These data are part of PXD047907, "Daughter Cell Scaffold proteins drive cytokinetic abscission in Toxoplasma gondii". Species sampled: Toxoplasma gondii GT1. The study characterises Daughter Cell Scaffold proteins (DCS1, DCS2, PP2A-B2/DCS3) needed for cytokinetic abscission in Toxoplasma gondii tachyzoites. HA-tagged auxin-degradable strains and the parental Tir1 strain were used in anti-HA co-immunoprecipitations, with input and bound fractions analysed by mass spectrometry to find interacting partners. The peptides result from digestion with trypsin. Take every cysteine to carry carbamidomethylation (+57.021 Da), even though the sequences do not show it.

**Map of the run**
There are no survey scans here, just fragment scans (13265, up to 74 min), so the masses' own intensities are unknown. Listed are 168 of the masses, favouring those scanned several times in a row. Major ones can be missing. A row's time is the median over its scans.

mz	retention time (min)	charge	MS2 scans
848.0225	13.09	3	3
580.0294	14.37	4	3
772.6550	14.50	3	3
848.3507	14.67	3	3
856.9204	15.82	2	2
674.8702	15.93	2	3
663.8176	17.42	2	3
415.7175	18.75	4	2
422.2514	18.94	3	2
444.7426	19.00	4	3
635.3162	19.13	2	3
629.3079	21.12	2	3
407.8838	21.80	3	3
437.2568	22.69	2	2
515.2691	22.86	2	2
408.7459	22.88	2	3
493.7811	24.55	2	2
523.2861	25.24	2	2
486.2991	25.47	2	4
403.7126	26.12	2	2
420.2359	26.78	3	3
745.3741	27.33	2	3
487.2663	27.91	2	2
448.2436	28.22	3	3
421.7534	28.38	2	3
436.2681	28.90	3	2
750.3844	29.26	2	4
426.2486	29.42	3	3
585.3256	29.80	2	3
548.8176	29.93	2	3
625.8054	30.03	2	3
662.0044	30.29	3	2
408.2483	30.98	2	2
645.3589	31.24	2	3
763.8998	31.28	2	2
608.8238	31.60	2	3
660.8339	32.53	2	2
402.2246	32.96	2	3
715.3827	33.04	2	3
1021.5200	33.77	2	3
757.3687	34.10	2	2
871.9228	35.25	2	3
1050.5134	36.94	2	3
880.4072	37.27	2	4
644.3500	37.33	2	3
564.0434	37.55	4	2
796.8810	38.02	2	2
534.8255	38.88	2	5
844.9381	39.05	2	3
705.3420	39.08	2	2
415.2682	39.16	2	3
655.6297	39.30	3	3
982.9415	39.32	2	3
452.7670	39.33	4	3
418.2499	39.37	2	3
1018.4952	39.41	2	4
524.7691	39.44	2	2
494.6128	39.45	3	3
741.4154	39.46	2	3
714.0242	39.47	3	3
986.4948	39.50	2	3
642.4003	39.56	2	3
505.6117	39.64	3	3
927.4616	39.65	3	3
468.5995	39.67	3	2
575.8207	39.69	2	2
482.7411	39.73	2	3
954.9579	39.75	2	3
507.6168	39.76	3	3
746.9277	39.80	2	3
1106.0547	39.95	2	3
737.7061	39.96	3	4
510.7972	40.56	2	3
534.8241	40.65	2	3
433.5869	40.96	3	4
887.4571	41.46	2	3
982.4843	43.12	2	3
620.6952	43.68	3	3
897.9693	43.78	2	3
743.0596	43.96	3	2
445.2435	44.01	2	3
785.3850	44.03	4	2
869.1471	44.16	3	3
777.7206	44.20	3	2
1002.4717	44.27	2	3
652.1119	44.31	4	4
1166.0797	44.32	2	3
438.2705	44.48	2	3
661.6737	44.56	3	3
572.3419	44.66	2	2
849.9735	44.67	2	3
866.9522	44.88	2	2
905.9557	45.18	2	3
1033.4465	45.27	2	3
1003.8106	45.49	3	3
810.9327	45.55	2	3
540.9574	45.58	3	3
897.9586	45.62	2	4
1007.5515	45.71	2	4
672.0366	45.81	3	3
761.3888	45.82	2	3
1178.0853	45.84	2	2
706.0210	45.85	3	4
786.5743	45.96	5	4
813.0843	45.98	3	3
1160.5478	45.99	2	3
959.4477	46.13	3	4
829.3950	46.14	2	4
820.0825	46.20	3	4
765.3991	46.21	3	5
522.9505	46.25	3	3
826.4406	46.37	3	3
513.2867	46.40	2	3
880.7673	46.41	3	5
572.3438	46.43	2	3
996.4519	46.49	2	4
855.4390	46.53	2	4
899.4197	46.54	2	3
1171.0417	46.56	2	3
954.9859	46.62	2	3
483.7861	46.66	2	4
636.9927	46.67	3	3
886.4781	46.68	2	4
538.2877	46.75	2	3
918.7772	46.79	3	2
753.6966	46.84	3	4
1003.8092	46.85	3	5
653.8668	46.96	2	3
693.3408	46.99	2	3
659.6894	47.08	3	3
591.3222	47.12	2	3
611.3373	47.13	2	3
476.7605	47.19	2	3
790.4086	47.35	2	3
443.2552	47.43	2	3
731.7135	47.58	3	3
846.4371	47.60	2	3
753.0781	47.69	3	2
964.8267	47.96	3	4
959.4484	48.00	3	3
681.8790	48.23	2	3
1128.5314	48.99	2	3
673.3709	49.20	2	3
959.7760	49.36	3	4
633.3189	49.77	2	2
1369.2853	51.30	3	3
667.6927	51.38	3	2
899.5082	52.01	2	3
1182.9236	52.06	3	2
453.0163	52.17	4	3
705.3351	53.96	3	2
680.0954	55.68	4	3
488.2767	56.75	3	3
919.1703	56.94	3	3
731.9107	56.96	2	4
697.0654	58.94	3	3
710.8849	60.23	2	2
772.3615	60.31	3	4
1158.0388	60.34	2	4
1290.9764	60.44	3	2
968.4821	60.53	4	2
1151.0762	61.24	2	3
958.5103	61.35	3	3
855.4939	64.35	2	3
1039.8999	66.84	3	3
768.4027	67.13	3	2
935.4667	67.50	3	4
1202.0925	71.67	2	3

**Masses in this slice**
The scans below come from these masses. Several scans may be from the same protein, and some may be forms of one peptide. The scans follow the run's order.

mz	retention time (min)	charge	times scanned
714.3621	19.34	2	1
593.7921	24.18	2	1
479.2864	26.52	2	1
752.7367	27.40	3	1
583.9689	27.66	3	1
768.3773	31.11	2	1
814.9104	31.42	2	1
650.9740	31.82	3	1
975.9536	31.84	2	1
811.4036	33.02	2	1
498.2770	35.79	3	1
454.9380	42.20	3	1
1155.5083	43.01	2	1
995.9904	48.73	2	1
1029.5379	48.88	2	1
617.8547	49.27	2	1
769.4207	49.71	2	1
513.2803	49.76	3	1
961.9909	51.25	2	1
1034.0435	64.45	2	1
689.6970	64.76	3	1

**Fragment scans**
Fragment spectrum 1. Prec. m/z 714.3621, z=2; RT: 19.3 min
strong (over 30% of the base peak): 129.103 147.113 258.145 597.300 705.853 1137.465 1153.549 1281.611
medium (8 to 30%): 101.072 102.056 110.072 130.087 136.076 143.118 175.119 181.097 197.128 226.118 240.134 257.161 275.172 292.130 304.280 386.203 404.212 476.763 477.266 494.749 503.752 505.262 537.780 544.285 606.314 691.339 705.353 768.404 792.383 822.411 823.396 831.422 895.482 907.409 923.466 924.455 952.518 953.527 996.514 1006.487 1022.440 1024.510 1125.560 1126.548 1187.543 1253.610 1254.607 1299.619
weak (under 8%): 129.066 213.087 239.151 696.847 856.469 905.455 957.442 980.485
Ion assignments:
- y(1), 147.113
- y(2), 275.172
- y(3), 404.212
- y(4), 505.262
- y(5), 606.314
- y(7), 831.422
- y(9)(2+), 537.780
- b(5), 597.300
- b(7), 822.411
- b(8), 923.466
- b(9), 1024.510
- b(10), 1153.549
- b(11), 1281.611
- y(1)-H2O, 129.103
- y(1)-NH3, 130.087
- y(2)-H2O, 257.161
- y(2)-NH3, 258.145
- y(3)-H2O, 386.203
- b(8)-H2O, 905.455
- b(9)-H2O, 1006.487
- b(9)-H2O(2+), 503.752
- a(2), 197.128
- a(9), 996.514
- a(10), 1125.560
- a(11), 1253.610
- precursor-H2O(2+), 705.353
- precursor-NH3(2+), 705.853
- int. PQ, 226.118
- Q immonium, 101.072
- E immonium, 102.056
- a(11) iso1, 1254.607
Hits:
- [Gln->pyro-Glu]-QIESRPQTTEQK, 0.99
From: Uncharacterized protein (TGGT1_243930, S7VN54)
Another precursor seems to contribute: YQDDDTSSAVGDR, 2+, precursor 714.80. Ions: y(1) 175.119, b(2) 292.130, y(7) 691.339, y(8) 792.383, y(9) 907.409, y(10) 1022.440, y(11) 1137.465

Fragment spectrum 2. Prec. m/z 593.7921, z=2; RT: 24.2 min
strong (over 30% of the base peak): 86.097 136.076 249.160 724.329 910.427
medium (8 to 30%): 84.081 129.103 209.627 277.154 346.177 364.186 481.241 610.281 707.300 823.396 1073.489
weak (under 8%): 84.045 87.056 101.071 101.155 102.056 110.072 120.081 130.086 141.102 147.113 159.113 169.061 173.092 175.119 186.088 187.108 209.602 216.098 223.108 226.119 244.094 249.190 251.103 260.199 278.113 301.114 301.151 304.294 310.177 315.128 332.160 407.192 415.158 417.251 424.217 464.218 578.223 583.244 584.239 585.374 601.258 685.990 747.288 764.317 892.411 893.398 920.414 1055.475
Ion assignments:
- y(1), 147.113
- y(2), 310.177
- y(3), 424.217
- y(4), 481.241
- y(5), 610.281
- y(6), 724.329
- y(7), 823.396
- y(8), 910.427
- y(9), 1073.489
- b(2), 277.154
- b(3), 364.186
- y(1)-H2O, 129.103
- y(1)-NH3, 130.086
- y(3)-NH3, 407.192
- y(4)-NH3, 464.218
- y(6)-NH3, 707.300
- y(8)-H2O, 892.411
- y(8)-NH3, 893.398
- y(9)-H2O, 1055.475
- b(3)-H2O, 346.177
- a(2), 249.160
- int. SV-CO, 159.113
- int. SV, 187.108
- int. NE-CO, 216.098
- int. YS-CO, 223.108
- int. NE, 244.094
- int. YS, 251.103
- int. NY, 278.113
- int. NEG, 301.114
- int. SVN, 301.151
- int. NEGN, 415.158
- E-H2O immonium, 84.045
- K-NH3 immonium, 84.081
- L/I immonium, 86.097
- N immonium, 87.056
- E immonium, 102.056
- Y immonium, 136.076
Hits:
- IYSVNEGNYK, 0.99
From: fructose-bisphosphatase (TGGT1_247510, A0A125YGG2)

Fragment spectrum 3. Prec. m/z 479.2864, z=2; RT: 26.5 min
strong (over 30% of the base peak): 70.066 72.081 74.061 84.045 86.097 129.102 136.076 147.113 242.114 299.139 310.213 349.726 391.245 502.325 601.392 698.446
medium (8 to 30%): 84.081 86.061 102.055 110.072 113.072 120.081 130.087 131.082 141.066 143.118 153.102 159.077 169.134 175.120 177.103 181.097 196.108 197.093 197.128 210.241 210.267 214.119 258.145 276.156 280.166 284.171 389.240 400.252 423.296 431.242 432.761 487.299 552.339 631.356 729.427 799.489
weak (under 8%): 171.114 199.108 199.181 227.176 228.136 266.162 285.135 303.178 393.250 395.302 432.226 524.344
Ion assignments:
- y(1), 147.113
- y(2), 276.156
- y(3), 389.240
- y(4), 502.325
- y(5), 601.392
- y(6), 698.446
- y(6)(2+), 349.726
- y(7), 799.489
- y(7)(2+), 400.252
- b(2), 159.077
- y(1)-H2O, 129.102
- y(1)-NH3, 130.087
- y(2)-H2O, 258.145
- y(7)-H2O(2+), 391.245
- b(2)-H2O, 141.066
- b(3)-H2O, 242.114
- a(2), 131.082
- int. PV-CO, 169.134
- int. TP-CO, 171.114
- int. TP-H2O, 181.097
- int. PV, 197.128
- int. TP, 199.108
- int. LL-CO, 199.181
- int. LL, 227.176
- int. PVL, 310.213
- int. PVLL, 423.296
- int. PVLLE, 552.339
- P immonium, 70.066
- V immonium, 72.081
- T immonium, 74.061
- E-H2O immonium, 84.045
- K-NH3 immonium, 84.081
- L/I immonium, 86.097
- E immonium, 102.055
Hits:
- GTTPVLLEK, 0.99
From: proteasome endopeptidase complex (TGGT1_306930, S7W0V7)

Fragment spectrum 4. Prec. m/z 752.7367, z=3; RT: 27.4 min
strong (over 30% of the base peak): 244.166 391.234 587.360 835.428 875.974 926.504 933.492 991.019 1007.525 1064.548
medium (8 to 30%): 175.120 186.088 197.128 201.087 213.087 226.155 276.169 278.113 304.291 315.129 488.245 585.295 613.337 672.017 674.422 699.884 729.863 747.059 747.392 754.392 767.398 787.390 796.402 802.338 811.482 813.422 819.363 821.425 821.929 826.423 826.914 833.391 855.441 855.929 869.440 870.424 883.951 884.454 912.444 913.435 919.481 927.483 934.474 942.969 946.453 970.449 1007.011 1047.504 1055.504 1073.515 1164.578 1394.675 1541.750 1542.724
Ion assignments:
- y(2), 244.166
- y(3), 391.234
- y(5), 587.360
- y(15)(2+), 875.974
- y(16)(2+), 926.504
- y(17)(2+), 991.019
- y(18)(2+), 1064.548
- b(2), 276.169
- b(14)(2+), 835.428
- b(15)(2+), 883.951
- b(16)(2+), 933.492
- b(17)(2+), 1007.011
- y(2)-H2O, 226.155
- y(9)-NH3, 1007.525
- b(4)-H2O, 488.245
- b(5)-H2O, 585.295
- b(14)-H2O(2+), 826.423
- b(14)-NH3(2+), 826.914
- precursor-NH3(3+), 747.059
- int. PV, 197.128
- precursor-NH3(3+) iso1, 747.392
- b(15)(2+) iso1, 884.454
Hits:
- KFETPTQRPFQATHPVFPK, 0.90
From: proteasome endopeptidase complex (TGGT1_306930, S7W0V7)

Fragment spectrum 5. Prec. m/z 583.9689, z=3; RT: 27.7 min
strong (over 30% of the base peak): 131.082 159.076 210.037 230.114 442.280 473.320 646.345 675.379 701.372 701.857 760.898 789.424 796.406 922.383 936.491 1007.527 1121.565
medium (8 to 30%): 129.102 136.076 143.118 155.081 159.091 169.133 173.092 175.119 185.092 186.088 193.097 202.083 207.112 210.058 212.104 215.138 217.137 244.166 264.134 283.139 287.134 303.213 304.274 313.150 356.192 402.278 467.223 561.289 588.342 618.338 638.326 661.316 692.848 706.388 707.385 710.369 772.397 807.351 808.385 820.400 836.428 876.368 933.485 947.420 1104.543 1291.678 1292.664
Ion assignments:
- y(2), 303.213
- y(3), 402.278
- y(4), 473.320
- y(5), 588.342
- y(6), 675.379
- y(7), 789.424
- y(8), 936.491
- y(9), 1007.527
- y(10), 1121.565
- y(10)(2+), 561.289
- y(12), 1291.678
- y(12)(2+), 646.345
- y(13)(2+), 710.369
- y(14)(2+), 760.898
- y(15)(2+), 796.406
- b(2), 159.076
- b(3), 230.114
- y(1)-H2O, 129.102
- y(7)-NH3, 772.397
- y(10)-NH3, 1104.543
- y(13)-H2O(2+), 701.372
- y(13)-NH3(2+), 701.857
- b(3)-H2O, 212.104
- b(4)-H2O, 313.150
- a(2), 131.082
- int. AT-H2O, 155.081
- int. AT, 173.092
- int. QG, 186.088
- int. NS, 202.083
- int. TQG, 287.134
- int. GLNA, 356.192
Hits:
- SAATQGLNAFNSDAVRK, 0.99
From: Uncharacterized protein (TGGT1_243930, S7VN54)

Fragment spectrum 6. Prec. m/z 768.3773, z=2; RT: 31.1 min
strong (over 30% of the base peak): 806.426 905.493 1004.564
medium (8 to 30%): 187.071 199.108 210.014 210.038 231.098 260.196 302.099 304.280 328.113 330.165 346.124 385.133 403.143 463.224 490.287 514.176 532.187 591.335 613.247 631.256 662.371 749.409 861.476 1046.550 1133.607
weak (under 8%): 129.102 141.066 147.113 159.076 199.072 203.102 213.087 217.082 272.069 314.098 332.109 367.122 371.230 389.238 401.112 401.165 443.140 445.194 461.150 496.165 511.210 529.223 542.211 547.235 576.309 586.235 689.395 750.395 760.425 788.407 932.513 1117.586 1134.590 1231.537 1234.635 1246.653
Ion assignments:
- y(1), 147.113
- y(2), 260.196
- y(3), 389.238
- y(4), 490.287
- y(5), 591.335
- y(6), 662.371
- y(7), 749.409
- y(8), 806.426
- y(9), 905.493
- y(10), 1004.564
- y(11), 1133.607
- b(2), 187.071
- b(3), 302.099
- b(4), 403.143
- b(5), 532.187
- b(6), 631.256
- y(1)-H2O, 129.102
- y(3)-H2O, 371.230
- y(8)-H2O, 788.407
- b(4)-H2O, 385.133
- b(5)-H2O, 514.176
- b(6)-H2O, 613.247
- a(2), 159.076
- int. DT-H2O, 199.072
- int. TT, 203.102
- int. TE-H2O, 213.087
- int. DT, 217.082
- int. TE, 231.098
- int. DDT-H2O, 314.098
- int. DTE-H2O, 328.113
- int. TEV, 330.165
- int. DDT, 332.109
- int. DTE, 346.124
- int. DTEV, 445.194
- int. DDTE, 461.150
Hits:
- ADDTEVVGSATTELK, 0.99
From: Uncharacterized protein (TGGT1_243930, S7VN54)

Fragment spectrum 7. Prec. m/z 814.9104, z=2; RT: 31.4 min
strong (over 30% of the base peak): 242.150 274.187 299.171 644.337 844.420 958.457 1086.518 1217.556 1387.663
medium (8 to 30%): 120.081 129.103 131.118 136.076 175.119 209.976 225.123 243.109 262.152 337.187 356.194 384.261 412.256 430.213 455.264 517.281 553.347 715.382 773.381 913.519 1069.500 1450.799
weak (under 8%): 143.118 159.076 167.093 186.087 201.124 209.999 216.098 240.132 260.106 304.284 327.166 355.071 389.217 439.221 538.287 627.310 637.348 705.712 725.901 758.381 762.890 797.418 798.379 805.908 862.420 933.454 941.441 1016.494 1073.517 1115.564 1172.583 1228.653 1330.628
Ion assignments:
- y(1), 175.119
- y(2), 274.187
- y(3), 389.217
- y(6), 644.337
- y(7), 773.381
- y(8), 844.420
- y(9), 958.457
- y(10), 1086.518
- y(11), 1217.556
- y(13), 1387.663
- b(2), 242.150
- b(3), 299.171
- b(4), 412.256
- y(6)-NH3, 627.310
- y(9)-NH3, 941.441
- y(10)-NH3, 1069.500
- b(2)-NH3, 225.123
- a(4), 384.261
- precursor-H2O(2+), 805.908
- int. SA, 159.076
- int. QG, 186.087
- int. QN, 243.109
- int. MQ, 260.106
- int. QGLM, 430.213
Hits:
- IQGLMQNAEPSADVR, 0.99
From: Uncharacterized protein (TGGT1_243930, S7VN54)

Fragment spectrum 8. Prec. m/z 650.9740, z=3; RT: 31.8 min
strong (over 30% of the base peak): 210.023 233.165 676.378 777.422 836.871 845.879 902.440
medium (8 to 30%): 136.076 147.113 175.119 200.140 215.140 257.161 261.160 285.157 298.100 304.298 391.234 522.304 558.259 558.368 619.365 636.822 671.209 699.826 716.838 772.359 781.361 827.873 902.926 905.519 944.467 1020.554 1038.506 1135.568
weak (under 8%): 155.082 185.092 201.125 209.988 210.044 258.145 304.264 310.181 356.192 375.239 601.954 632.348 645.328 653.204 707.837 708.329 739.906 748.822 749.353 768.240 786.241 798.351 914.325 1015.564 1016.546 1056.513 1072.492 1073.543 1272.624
Ion assignments:
- y(1), 175.119
- y(3), 375.239
- y(4), 522.304
- y(5), 619.365
- y(5)(2+), 310.181
- y(6), 676.378
- y(7), 777.422
- y(8), 905.519
- y(9), 1020.554
- y(10), 1135.568
- y(11), 1272.624
- y(11)(2+), 636.822
- y(12)(2+), 716.838
- y(13)(2+), 781.361
- y(14)(2+), 845.879
- y(15)(3+), 601.954
- b(2), 261.160
- y(12)-H2O(2+), 707.837
- y(12)-NH3(2+), 708.329
- y(13)-H2O(2+), 772.359
- y(14)-H2O(2+), 836.871
- a(2), 233.165
- int. GP, 155.082
- int. SL, 201.125
Hits:
- FLEECHDDKTGPFSLR, 0.99
From: fructose-bisphosphatase (TGGT1_247510, A0A125YGG2)

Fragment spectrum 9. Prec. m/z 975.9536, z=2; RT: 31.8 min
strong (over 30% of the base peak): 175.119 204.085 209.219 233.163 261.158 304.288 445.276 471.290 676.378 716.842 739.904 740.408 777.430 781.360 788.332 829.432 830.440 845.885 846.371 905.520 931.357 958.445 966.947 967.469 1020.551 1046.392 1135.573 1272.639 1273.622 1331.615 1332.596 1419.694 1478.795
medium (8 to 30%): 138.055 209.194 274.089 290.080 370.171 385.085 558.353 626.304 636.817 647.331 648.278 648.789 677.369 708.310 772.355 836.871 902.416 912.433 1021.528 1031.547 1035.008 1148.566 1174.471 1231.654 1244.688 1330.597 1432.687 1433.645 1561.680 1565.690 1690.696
The same neutral mass as scan 8, at another charge and at about the same time. The peaks in common include scan 8's y(8), y(9), y(10), y(11), y(11)(2+), y(12)(2+), y(13)(2+) and y(14)(2+).
Ion assignments:
- y(1), 175.119
- y(6), 676.378
- y(7), 777.430
- y(8), 905.520
- y(9), 1020.551
- y(10), 1135.573
- y(11), 1272.639
- y(11)(2+), 636.817
- y(12), 1432.687
- y(12)(2+), 716.842
- y(13), 1561.680
- y(13)(2+), 781.360
- y(14)(2+), 845.885
- y(15)(2+), 902.416
- b(2), 261.158
- b(7), 931.357
- b(8), 1046.392
- b(9), 1174.471
- y(12)-NH3(2+), 708.310
- y(13)-H2O(2+), 772.355
- y(14)-H2O(2+), 836.871
- a(2), 233.163
- precursor-H2O(2+), 966.947
- int. EC, 290.080
Hits:
- FLEECHDDKTGPFSLR, 0.99
From: fructose-bisphosphatase (TGGT1_247510, A0A125YGG2)

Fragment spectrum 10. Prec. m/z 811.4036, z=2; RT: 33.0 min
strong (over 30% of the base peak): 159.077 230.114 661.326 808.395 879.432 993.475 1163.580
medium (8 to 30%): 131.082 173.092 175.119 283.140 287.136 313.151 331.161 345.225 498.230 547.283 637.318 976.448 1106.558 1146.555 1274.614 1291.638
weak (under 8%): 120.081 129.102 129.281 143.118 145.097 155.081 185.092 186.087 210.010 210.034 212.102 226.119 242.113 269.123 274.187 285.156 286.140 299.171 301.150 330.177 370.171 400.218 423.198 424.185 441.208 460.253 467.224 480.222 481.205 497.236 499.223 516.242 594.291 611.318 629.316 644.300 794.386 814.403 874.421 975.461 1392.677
Relative to scan 5, this peptide measures about 128.09 Da lighter. Shared peaks include scan 5's b(2) and b(3). Shifted by that mass: scan 5's y(2) to 175.119 (y(1) here), y(3) to 274.187 (y(2) here), y(4) to 345.225 (y(3) here), y(5) to 460.253 (y(4) here), y(6) to 547.283 (y(5) here).
Ion assignments:
- y(1), 175.119
- y(2), 274.187
- y(3), 345.225
- y(4), 460.253
- y(5), 547.283
- y(6), 661.326
- y(7), 808.395
- y(8), 879.432
- y(9), 993.475
- y(9)(2+), 497.236
- y(10), 1106.558
- y(11), 1163.580
- y(12), 1291.638
- y(13), 1392.677
- b(2), 159.077
- b(3), 230.114
- b(4), 331.161
- b(6), 516.242
- b(9), 814.403
- y(6)-NH3, 644.300
- y(9)-H2O, 975.461
- y(9)-NH3, 976.448
- y(11)-NH3, 1146.555
- y(12)-NH3, 1274.614
- y(12)-H2O(2+), 637.318
- b(3)-H2O, 212.102
- b(4)-H2O, 313.151
- b(5)-H2O, 441.208
- b(6)-H2O, 498.230
- b(7)-H2O, 611.318
- a(2), 131.082
- int. AT-CO, 145.097
- int. AT-H2O, 155.081
- int. AT, 173.092
- int. QG, 186.087
- int. TQG-H2O, 269.123
- int. ATQ-H2O, 283.140
- int. GLN, 285.156
- int. DAV, 286.140
- int. TQG, 287.136
- int. QGL, 299.171
- int. ATQ, 301.150
- int. TQGL, 400.218
- F immonium, 120.081
Hits:
- SAATQGLNAFNSDAVR, 0.99
From: Uncharacterized protein (TGGT1_243930, S7VN54)

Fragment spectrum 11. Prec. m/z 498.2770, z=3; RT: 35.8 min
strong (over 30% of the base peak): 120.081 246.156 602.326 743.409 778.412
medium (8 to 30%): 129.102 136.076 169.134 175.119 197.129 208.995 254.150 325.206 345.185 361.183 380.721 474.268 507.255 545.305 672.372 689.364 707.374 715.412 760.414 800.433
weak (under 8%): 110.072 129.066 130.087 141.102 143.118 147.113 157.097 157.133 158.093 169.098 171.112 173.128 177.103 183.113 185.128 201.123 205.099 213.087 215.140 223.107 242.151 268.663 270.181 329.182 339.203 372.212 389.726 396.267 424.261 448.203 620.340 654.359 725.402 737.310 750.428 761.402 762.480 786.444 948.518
Ion assignments:
- y(1), 175.119
- y(2), 246.156
- y(3), 361.183
- y(4), 474.268
- y(5), 545.305
- y(6), 602.326
- y(7), 715.412
- y(8), 786.444
- y(12)(3+), 372.212
- b(5), 507.255
- b(6), 620.340
- b(7), 707.374
- b(8), 778.412
- b(10), 948.518
- y(1)-NH3, 158.093
- b(7)-H2O, 689.364
- b(7)-H2O(2+), 345.185
- int. GA, 129.066
- int. LG-CO, 143.118
- int. AL-CO, 157.133
- int. LG, 171.112
- int. LS-CO, 173.128
- int. LS-H2O, 183.113
- int. AL, 185.128
- int. LS, 201.123
- int. GAL, 242.151
- int. SGAL, 329.182
- Y immonium, 136.076
Hits:
- KYSGALSALGALDAR, 0.99
From: Uncharacterized protein (TGGT1_243930, S7VN54)

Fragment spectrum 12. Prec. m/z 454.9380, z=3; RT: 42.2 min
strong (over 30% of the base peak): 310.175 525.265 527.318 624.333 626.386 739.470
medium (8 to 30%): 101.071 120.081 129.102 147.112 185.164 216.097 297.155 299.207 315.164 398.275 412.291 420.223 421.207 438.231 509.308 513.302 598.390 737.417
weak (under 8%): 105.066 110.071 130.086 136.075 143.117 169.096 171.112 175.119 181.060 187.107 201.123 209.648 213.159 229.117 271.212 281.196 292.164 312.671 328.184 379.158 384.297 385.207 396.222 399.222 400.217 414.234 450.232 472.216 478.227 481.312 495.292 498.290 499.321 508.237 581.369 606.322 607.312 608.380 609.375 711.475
Ion assignments:
- y(1), 147.112
- y(2), 310.175
- y(3), 438.231
- y(4), 525.265
- y(5), 624.333
- y(5)(2+), 312.671
- y(6), 737.417
- b(3), 299.207
- b(4), 412.291
- b(5), 527.318
- b(6), 626.386
- b(7), 739.470
- y(1)-H2O, 129.102
- y(1)-NH3, 130.086
- y(2)-H2O, 292.164
- y(3)-H2O, 420.223
- y(3)-NH3, 421.207
- y(4)-NH3, 508.237
- y(5)-H2O, 606.322
- y(5)-NH3, 607.312
- b(2)-NH3, 169.096
- b(3)-H2O, 281.196
- b(5)-H2O, 509.308
- b(6)-H2O, 608.380
- a(3), 271.212
- a(4), 384.297
- a(5), 499.321
- a(6), 598.390
- a(7), 711.475
- int. GI-CO, 143.117
- int. GI, 171.112
- int. VL-CO, 185.164
- int. VS, 187.107
- int. ID-CO, 201.123
- int. VL, 213.159
- int. SQ, 216.097
- int. ID, 229.117
- int. VSQ-H2O, 297.155
- int. VSQ, 315.164
- int. IDV, 328.184
- int. SQY, 379.158
- int. GIID, 399.222
- int. VSQY, 478.227
- Q immonium, 101.071
- Y immonium, 136.075
Hits:
- KGIIDVLVSQYK, 0.99
From: Uncharacterized protein (TGGT1_243930, S7VN54)

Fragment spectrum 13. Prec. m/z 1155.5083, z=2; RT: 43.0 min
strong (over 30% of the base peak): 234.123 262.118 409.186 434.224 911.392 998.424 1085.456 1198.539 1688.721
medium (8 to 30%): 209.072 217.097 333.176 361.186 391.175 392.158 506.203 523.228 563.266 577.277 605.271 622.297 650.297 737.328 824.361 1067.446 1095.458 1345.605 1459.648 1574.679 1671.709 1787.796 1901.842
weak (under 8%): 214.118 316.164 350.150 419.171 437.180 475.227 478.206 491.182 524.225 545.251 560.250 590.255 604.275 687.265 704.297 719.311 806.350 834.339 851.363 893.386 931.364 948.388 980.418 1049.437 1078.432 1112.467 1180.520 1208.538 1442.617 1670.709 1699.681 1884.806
Ion assignments:
- y(3), 333.176
- y(4), 434.224
- y(5), 563.266
- y(6), 650.297
- y(7), 737.328
- y(8), 824.361
- y(9), 911.392
- y(10), 998.424
- y(11), 1085.456
- y(12), 1198.539
- y(13), 1345.605
- y(14), 1459.648
- y(15), 1574.679
- y(16), 1688.721
- y(17), 1787.796
- y(18), 1901.842
- b(2), 262.118
- b(3), 409.186
- b(4), 523.228
- b(5), 622.297
- b(7), 851.363
- b(9), 1112.467
- y(5)-H2O, 545.251
- y(8)-H2O, 806.350
- y(9)-H2O, 893.386
- y(10)-H2O, 980.418
- y(11)-H2O, 1067.446
- y(12)-H2O, 1180.520
- y(14)-NH3, 1442.617
- y(16)-H2O, 1670.709
- y(18)-NH3, 1884.806
- b(3)-H2O, 391.175
- b(3)-NH3, 392.158
- b(4)-NH3, 506.203
- b(5)-NH3, 605.271
- b(6)-NH3, 719.311
- b(7)-NH3, 834.339
- b(8)-NH3, 948.388
- b(9)-NH3, 1095.458
- b(10)-NH3, 1208.538
- a(2), 234.123
- int. NV, 214.118
- int. FNV, 361.186
- int. FNVN, 475.227
Hits:
- NFFNVNDNFLSSSSSSETGEK, 0.99
From: Uncharacterized protein (TGGT1_243930, S7VN54)

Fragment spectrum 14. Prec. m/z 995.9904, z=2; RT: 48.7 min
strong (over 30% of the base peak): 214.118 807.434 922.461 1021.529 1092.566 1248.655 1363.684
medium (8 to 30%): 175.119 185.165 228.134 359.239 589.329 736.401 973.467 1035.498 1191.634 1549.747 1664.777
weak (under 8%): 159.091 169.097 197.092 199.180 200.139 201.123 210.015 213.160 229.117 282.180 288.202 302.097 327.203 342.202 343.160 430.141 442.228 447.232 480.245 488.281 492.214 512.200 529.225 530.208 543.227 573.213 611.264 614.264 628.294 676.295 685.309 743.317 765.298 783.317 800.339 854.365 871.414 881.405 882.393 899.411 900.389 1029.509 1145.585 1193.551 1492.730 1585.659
Ion assignments:
- y(1), 175.119
- y(2), 288.202
- y(3), 359.239
- y(4), 488.281
- y(5), 589.329
- y(6), 736.401
- y(7), 807.434
- y(8), 922.461
- y(9), 1021.529
- y(10), 1092.566
- y(11), 1191.634
- y(12), 1248.655
- y(13), 1363.684
- y(14), 1492.730
- y(15), 1549.747
- y(16), 1664.777
- b(2), 214.118
- b(3), 327.203
- b(4), 442.228
- b(6), 628.294
- b(7), 743.317
- b(8), 800.339
- b(9), 899.411
- b(2)-NH3, 197.092
- b(6)-NH3, 611.264
- b(8)-NH3, 783.317
- b(9)-H2O, 881.405
- a(9), 871.414
- int. NL-CO, 200.139
- int. LD-CO, 201.123
- int. NL, 228.134
- int. LD, 229.117
- int. DGE, 302.097
- int. NLD, 343.160
Hits:
- VNLDGEDGVAVDAFTEAIR, 0.99
From: Uncharacterized protein (TGGT1_243930, S7VN54)

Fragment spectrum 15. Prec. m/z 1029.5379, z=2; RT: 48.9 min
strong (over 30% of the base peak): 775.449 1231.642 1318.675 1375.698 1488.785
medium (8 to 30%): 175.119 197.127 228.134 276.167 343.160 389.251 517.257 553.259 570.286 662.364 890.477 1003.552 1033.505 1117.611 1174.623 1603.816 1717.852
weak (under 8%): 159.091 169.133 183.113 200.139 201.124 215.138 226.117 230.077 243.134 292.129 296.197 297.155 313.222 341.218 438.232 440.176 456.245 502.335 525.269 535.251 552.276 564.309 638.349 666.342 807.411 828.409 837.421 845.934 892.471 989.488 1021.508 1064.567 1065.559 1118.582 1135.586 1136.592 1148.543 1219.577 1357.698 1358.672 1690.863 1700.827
Ion assignments:
- y(1), 175.119
- y(2), 276.167
- y(3), 389.251
- y(4), 502.335
- y(5), 662.364
- y(6), 775.449
- y(7), 890.477
- y(8), 1003.552
- y(9), 1117.611
- y(10), 1174.623
- y(11), 1231.642
- y(12), 1318.675
- y(13), 1375.698
- y(14), 1488.785
- y(15), 1603.816
- y(16), 1717.852
- b(3), 228.134
- b(4), 341.218
- b(6), 570.286
- y(13)-H2O, 1357.698
- y(13)-NH3, 1358.672
- y(16)-NH3, 1700.827
- b(5)-NH3, 438.232
- b(6)-H2O, 552.276
- b(6)-NH3, 553.259
- b(7)-NH3, 666.342
- a(3), 200.139
- a(4), 313.222
- int. IT-H2O, 197.127
- int. IT, 215.138
- int. ND, 230.077
- int. LND, 343.160
- int. LNDL, 456.245
Hits:
- AGVLNDLGSGGNIDLCIITR, 0.99
From: proteasome endopeptidase complex (TGGT1_306930, S7W0V7)

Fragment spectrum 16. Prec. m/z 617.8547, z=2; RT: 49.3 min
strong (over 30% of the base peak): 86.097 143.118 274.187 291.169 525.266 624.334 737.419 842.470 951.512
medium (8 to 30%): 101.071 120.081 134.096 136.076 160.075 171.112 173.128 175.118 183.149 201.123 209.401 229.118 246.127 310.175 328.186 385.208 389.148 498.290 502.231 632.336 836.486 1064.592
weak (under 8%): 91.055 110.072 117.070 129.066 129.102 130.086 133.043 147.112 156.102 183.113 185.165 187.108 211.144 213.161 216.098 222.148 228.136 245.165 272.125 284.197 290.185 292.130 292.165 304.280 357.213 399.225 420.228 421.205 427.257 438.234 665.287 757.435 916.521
Against scan 12, the neutral mass is about 128.10 Da lighter. Recurring here: that scan's y(1), y(2), y(3), y(4), y(5) and y(6). Shifted by that mass: scan 12's b(3) to 171.112 (b(2) here), b(4) to 284.197 (b(3) here), b(5) to 399.225 (b(4) here), b(6) to 498.290 (b(5) here).
Ion assignments:
- y(1), 147.112
- y(2), 310.175
- y(3), 438.234
- y(4), 525.266
- y(5), 624.334
- y(6), 737.419
- y(7), 836.486
- y(8), 951.512
- y(9), 1064.592
- b(2), 171.112
- b(3), 284.197
- b(4), 399.225
- b(5), 498.290
- y(1)-H2O, 129.102
- y(1)-NH3, 130.086
- y(2)-H2O, 292.165
- y(3)-NH3, 421.205
- a(2), 143.118
- int. VL-CO, 185.165
- int. VS, 187.108
- int. ID-CO, 201.123
- int. VL, 213.161
- int. SQ, 216.098
- int. ID, 229.118
- int. QY, 292.130
- int. IDV, 328.186
- int. DVLV, 427.257
- L/I immonium, 86.097
- Q immonium, 101.071
- Y immonium, 136.076
Hits:
- GIIDVLVSQYK, 0.99
From: Uncharacterized protein (TGGT1_243930, S7VN54)
Another precursor seems to contribute: CLDLYQLTPISGVDVR, 3+, precursor 616.99. Ions: y(1) 175.118, y(2) 274.187, b(3) 389.148, b(4) 502.231, y(6) 632.336, y(8) 842.470

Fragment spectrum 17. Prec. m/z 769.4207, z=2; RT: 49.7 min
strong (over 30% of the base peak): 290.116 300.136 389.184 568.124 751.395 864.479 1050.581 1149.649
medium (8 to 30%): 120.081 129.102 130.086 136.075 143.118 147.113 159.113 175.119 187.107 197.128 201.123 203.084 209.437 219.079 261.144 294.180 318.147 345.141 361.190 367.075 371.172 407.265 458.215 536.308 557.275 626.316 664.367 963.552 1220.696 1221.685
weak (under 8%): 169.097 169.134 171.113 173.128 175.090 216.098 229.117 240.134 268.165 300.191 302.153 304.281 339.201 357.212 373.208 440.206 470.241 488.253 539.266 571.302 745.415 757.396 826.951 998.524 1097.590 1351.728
Ion assignments:
- y(1), 147.113
- y(2), 294.180
- y(3), 407.265
- y(4), 536.308
- y(5), 664.367
- y(6), 751.395
- y(7), 864.479
- y(8), 963.552
- y(9), 1050.581
- y(10), 1149.649
- y(11), 1220.696
- y(12), 1351.728
- b(2), 187.107
- b(3), 318.147
- b(4), 389.184
- b(5), 488.253
- y(1)-H2O, 129.102
- y(1)-NH3, 130.086
- b(2)-H2O, 169.097
- b(3)-H2O, 300.136
- b(4)-H2O, 371.172
- b(5)-H2O, 470.241
- b(6)-H2O, 557.275
- a(2), 159.113
- a(4), 361.190
- int. AV-CO, 143.118
- int. AV, 171.113
- int. LS-CO, 173.128
- int. MA-CO, 175.090
- int. LS, 201.123
- int. MA, 203.084
- int. SQ, 216.098
- int. SM, 219.079
- int. SMA, 290.116
- int. SVL, 300.191
- int. MAV, 302.153
- int. SQE, 345.141
- int. AVSV, 357.212
- F immonium, 120.081
Hits:
- VSMAVSVLSQELFK, 0.99
From: proteasome endopeptidase complex (TGGT1_306930, S7W0V7)

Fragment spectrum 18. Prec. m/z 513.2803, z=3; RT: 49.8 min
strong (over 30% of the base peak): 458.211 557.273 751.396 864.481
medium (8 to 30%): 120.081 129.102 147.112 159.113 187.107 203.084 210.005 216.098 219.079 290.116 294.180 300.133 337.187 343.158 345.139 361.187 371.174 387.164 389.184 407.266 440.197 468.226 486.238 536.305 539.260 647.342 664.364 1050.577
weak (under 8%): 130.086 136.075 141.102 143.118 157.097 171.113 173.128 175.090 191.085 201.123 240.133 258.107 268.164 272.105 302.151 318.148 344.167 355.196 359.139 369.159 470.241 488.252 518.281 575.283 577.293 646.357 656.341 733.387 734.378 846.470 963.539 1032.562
Same neutral mass as scan 17, in a different charge state and at about the same time. The peaks in common include scan 17's y(2), y(3), y(4), y(5), y(6), y(7), y(8) and y(9).
Ion assignments:
- y(1), 147.112
- y(2), 294.180
- y(3), 407.266
- y(4), 536.305
- y(5), 664.364
- y(6), 751.396
- y(7), 864.481
- y(8), 963.539
- y(9), 1050.577
- b(2), 187.107
- b(3), 318.148
- b(4), 389.184
- b(5), 488.252
- b(6), 575.283
- y(1)-H2O, 129.102
- y(1)-NH3, 130.086
- y(5)-H2O, 646.357
- y(5)-NH3, 647.342
- y(6)-H2O, 733.387
- y(7)-H2O, 846.470
- y(9)-H2O, 1032.562
- b(3)-H2O, 300.133
- b(4)-H2O, 371.174
- b(5)-H2O, 470.241
- b(6)-H2O, 557.273
- b(7)-H2O, 656.341
- a(2), 159.113
- a(4), 361.187
- int. AV-CO, 143.118
- int. AV, 171.113
- int. LS-CO, 173.128
- int. MA-CO, 175.090
- int. SM-CO, 191.085
- int. LS, 201.123
- int. MA, 203.084
- int. SQ, 216.098
- int. SM, 219.079
- int. QE, 258.107
- int. SMA-H2O, 272.105
- int. SMA, 290.116
- int. MAV, 302.151
- int. SQE, 345.139
- F immonium, 120.081
Hits:
- VSMAVSVLSQELFK, 0.99
From: proteasome endopeptidase complex (TGGT1_306930, S7W0V7)

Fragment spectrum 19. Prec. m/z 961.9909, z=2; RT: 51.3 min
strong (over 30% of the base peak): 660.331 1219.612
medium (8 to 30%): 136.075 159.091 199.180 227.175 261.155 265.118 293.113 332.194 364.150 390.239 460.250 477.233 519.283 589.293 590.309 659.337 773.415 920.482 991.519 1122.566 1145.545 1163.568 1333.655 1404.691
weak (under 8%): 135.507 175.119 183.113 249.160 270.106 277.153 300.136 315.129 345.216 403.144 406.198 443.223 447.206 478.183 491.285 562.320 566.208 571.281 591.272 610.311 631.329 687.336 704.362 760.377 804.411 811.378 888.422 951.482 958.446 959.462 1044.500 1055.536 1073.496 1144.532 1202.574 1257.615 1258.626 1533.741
Ion assignments:
- y(3), 261.155
- y(4), 332.194
- y(5), 460.250
- y(6), 589.293
- y(7), 660.331
- y(8), 773.415
- y(9), 920.482
- y(10), 991.519
- y(11), 1122.566
- y(12), 1219.612
- y(12)(2+), 610.311
- y(13), 1333.655
- y(14), 1404.691
- y(15), 1533.741
- b(2), 227.175
- b(3), 390.239
- b(4), 519.283
- b(6), 704.362
- y(5)-NH3, 443.223
- y(6)-H2O, 571.281
- b(6)-NH3, 687.336
- a(2), 199.180
- a(4), 491.285
- int. LY-CO, 249.160
- int. YE-CO, 265.118
- int. LY, 277.153
- int. YE, 293.113
- int. PMA, 300.136
- int. EAN, 315.129
- int. YEA, 364.150
- int. LYE, 406.198
- int. PMAF, 447.206
- int. LYEA, 477.233
- int. PMAFLA, 631.329
- Y immonium, 136.075
Hits:
- LLYEANPMAFLAEQAGGK, 0.99
From: fructose-bisphosphatase (TGGT1_247510, A0A125YGG2)

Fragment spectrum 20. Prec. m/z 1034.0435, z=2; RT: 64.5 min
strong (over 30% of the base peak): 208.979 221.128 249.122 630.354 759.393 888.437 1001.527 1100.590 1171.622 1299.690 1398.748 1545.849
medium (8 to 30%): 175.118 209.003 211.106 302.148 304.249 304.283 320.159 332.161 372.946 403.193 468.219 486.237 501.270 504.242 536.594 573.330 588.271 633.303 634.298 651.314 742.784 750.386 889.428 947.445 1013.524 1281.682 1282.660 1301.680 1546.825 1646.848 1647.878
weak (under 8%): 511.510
Ion assignments:
- y(1), 175.118
- y(5), 573.330
- y(6), 630.354
- y(7), 759.393
- y(8), 888.437
- y(9), 1001.527
- y(9)(2+), 501.270
- y(10), 1100.590
- y(11), 1171.622
- y(12), 1299.690
- y(13), 1398.748
- y(14), 1545.849
- y(15), 1646.848
- b(2), 249.122
- b(3), 320.159
- y(12)-H2O, 1281.682
- y(12)-NH3, 1282.660
- b(3)-H2O, 302.148
- b(4)-H2O, 403.193
- b(5)-H2O, 504.242
- b(6)-H2O, 651.314
- b(7)-H2O, 750.386
- a(2), 221.128
Hits:
- TFATTFVQAVLEEGGLLDR, 0.99
From: Uncharacterized protein (TGGT1_243930, S7VN54)

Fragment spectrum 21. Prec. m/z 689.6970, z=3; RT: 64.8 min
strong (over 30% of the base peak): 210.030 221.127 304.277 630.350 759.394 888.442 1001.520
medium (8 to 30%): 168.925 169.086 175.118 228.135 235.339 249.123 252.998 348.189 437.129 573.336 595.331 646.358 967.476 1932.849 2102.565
The same neutral mass as scan 20, in a different charge state and at about the same time. The peaks in common include scan 20's b(2), y(1), y(5), y(6), y(7), y(8) and y(9).
Ion assignments:
- y(1), 175.118
- y(5), 573.336
- y(6), 630.350
- y(7), 759.394
- y(8), 888.442
- y(9), 1001.520
- b(2), 249.123
- b(9), 967.476
- a(2), 221.127
- int. VQ, 228.135
- int. TFV, 348.189
Hits:
- TFATTFVQAVLEEGGLLDR, 0.90
From: Uncharacterized protein (TGGT1_243930, S7VN54)

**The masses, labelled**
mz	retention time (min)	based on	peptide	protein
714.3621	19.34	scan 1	[Gln->pyro-Glu]-QIESRPQTTEQK	Uncharacterized protein (S7VN54)
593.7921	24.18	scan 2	IYSVNEGNYK	fructose-bisphosphatase (A0A125YGG2)
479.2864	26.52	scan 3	GTTPVLLEK	proteasome endopeptidase complex (S7W0V7)
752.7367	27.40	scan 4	KFETPTQRPFQATHPVFPK	proteasome endopeptidase complex (S7W0V7)
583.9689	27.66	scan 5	SAATQGLNAFNSDAVRK	Uncharacterized protein (S7VN54)
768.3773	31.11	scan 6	ADDTEVVGSATTELK	Uncharacterized protein (S7VN54)
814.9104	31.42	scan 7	IQGLMQNAEPSADVR	Uncharacterized protein (S7VN54)
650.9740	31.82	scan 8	FLEECHDDKTGPFSLR	fructose-bisphosphatase (A0A125YGG2)
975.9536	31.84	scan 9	FLEECHDDKTGPFSLR	fructose-bisphosphatase (A0A125YGG2)
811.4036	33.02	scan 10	SAATQGLNAFNSDAVR	Uncharacterized protein (S7VN54)
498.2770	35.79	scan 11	KYSGALSALGALDAR	Uncharacterized protein (S7VN54)
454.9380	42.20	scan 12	KGIIDVLVSQYK	Uncharacterized protein (S7VN54)
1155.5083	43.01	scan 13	NFFNVNDNFLSSSSSSETGEK	Uncharacterized protein (S7VN54)
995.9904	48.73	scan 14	VNLDGEDGVAVDAFTEAIR	Uncharacterized protein (S7VN54)
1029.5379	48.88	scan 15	AGVLNDLGSGGNIDLCIITR	proteasome endopeptidase complex (S7W0V7)
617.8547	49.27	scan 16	GIIDVLVSQYK	Uncharacterized protein (S7VN54)
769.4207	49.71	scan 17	VSMAVSVLSQELFK	proteasome endopeptidase complex (S7W0V7)
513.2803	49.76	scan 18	VSMAVSVLSQELFK	proteasome endopeptidase complex (S7W0V7)
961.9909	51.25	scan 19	LLYEANPMAFLAEQAGGK	fructose-bisphosphatase (A0A125YGG2)
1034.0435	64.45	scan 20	TFATTFVQAVLEEGGLLDR	Uncharacterized protein (S7VN54)
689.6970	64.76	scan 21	TFATTFVQAVLEEGGLLDR	Uncharacterized protein (S7VN54)

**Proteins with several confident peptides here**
- Scans 1, 5, 6, 7, 10, 11, 12, 13, 14, 16, 20 and 21: 11 peptides of Uncharacterized protein (TGGT1_243930, S7VN54). These scans cover residues 140-154, 206-217, 245-261, 300-337, 353-367, 631-642, 644-658 and 804-824 of its 943 residues.
- Scans 2, 8, 9 and 19: 3 peptides of fructose-bisphosphatase (TGGT1_247510, A0A125YGG2). These scans cover residues 240-249, 258-273 and 307-324 of its 381 residues.
- Scans 3, 4, 15, 17 and 18: 4 peptides of proteasome endopeptidase complex (TGGT1_306930, S7W0V7). These scans cover residues 210-223, 295-314 and 322-349 of its 368 residues.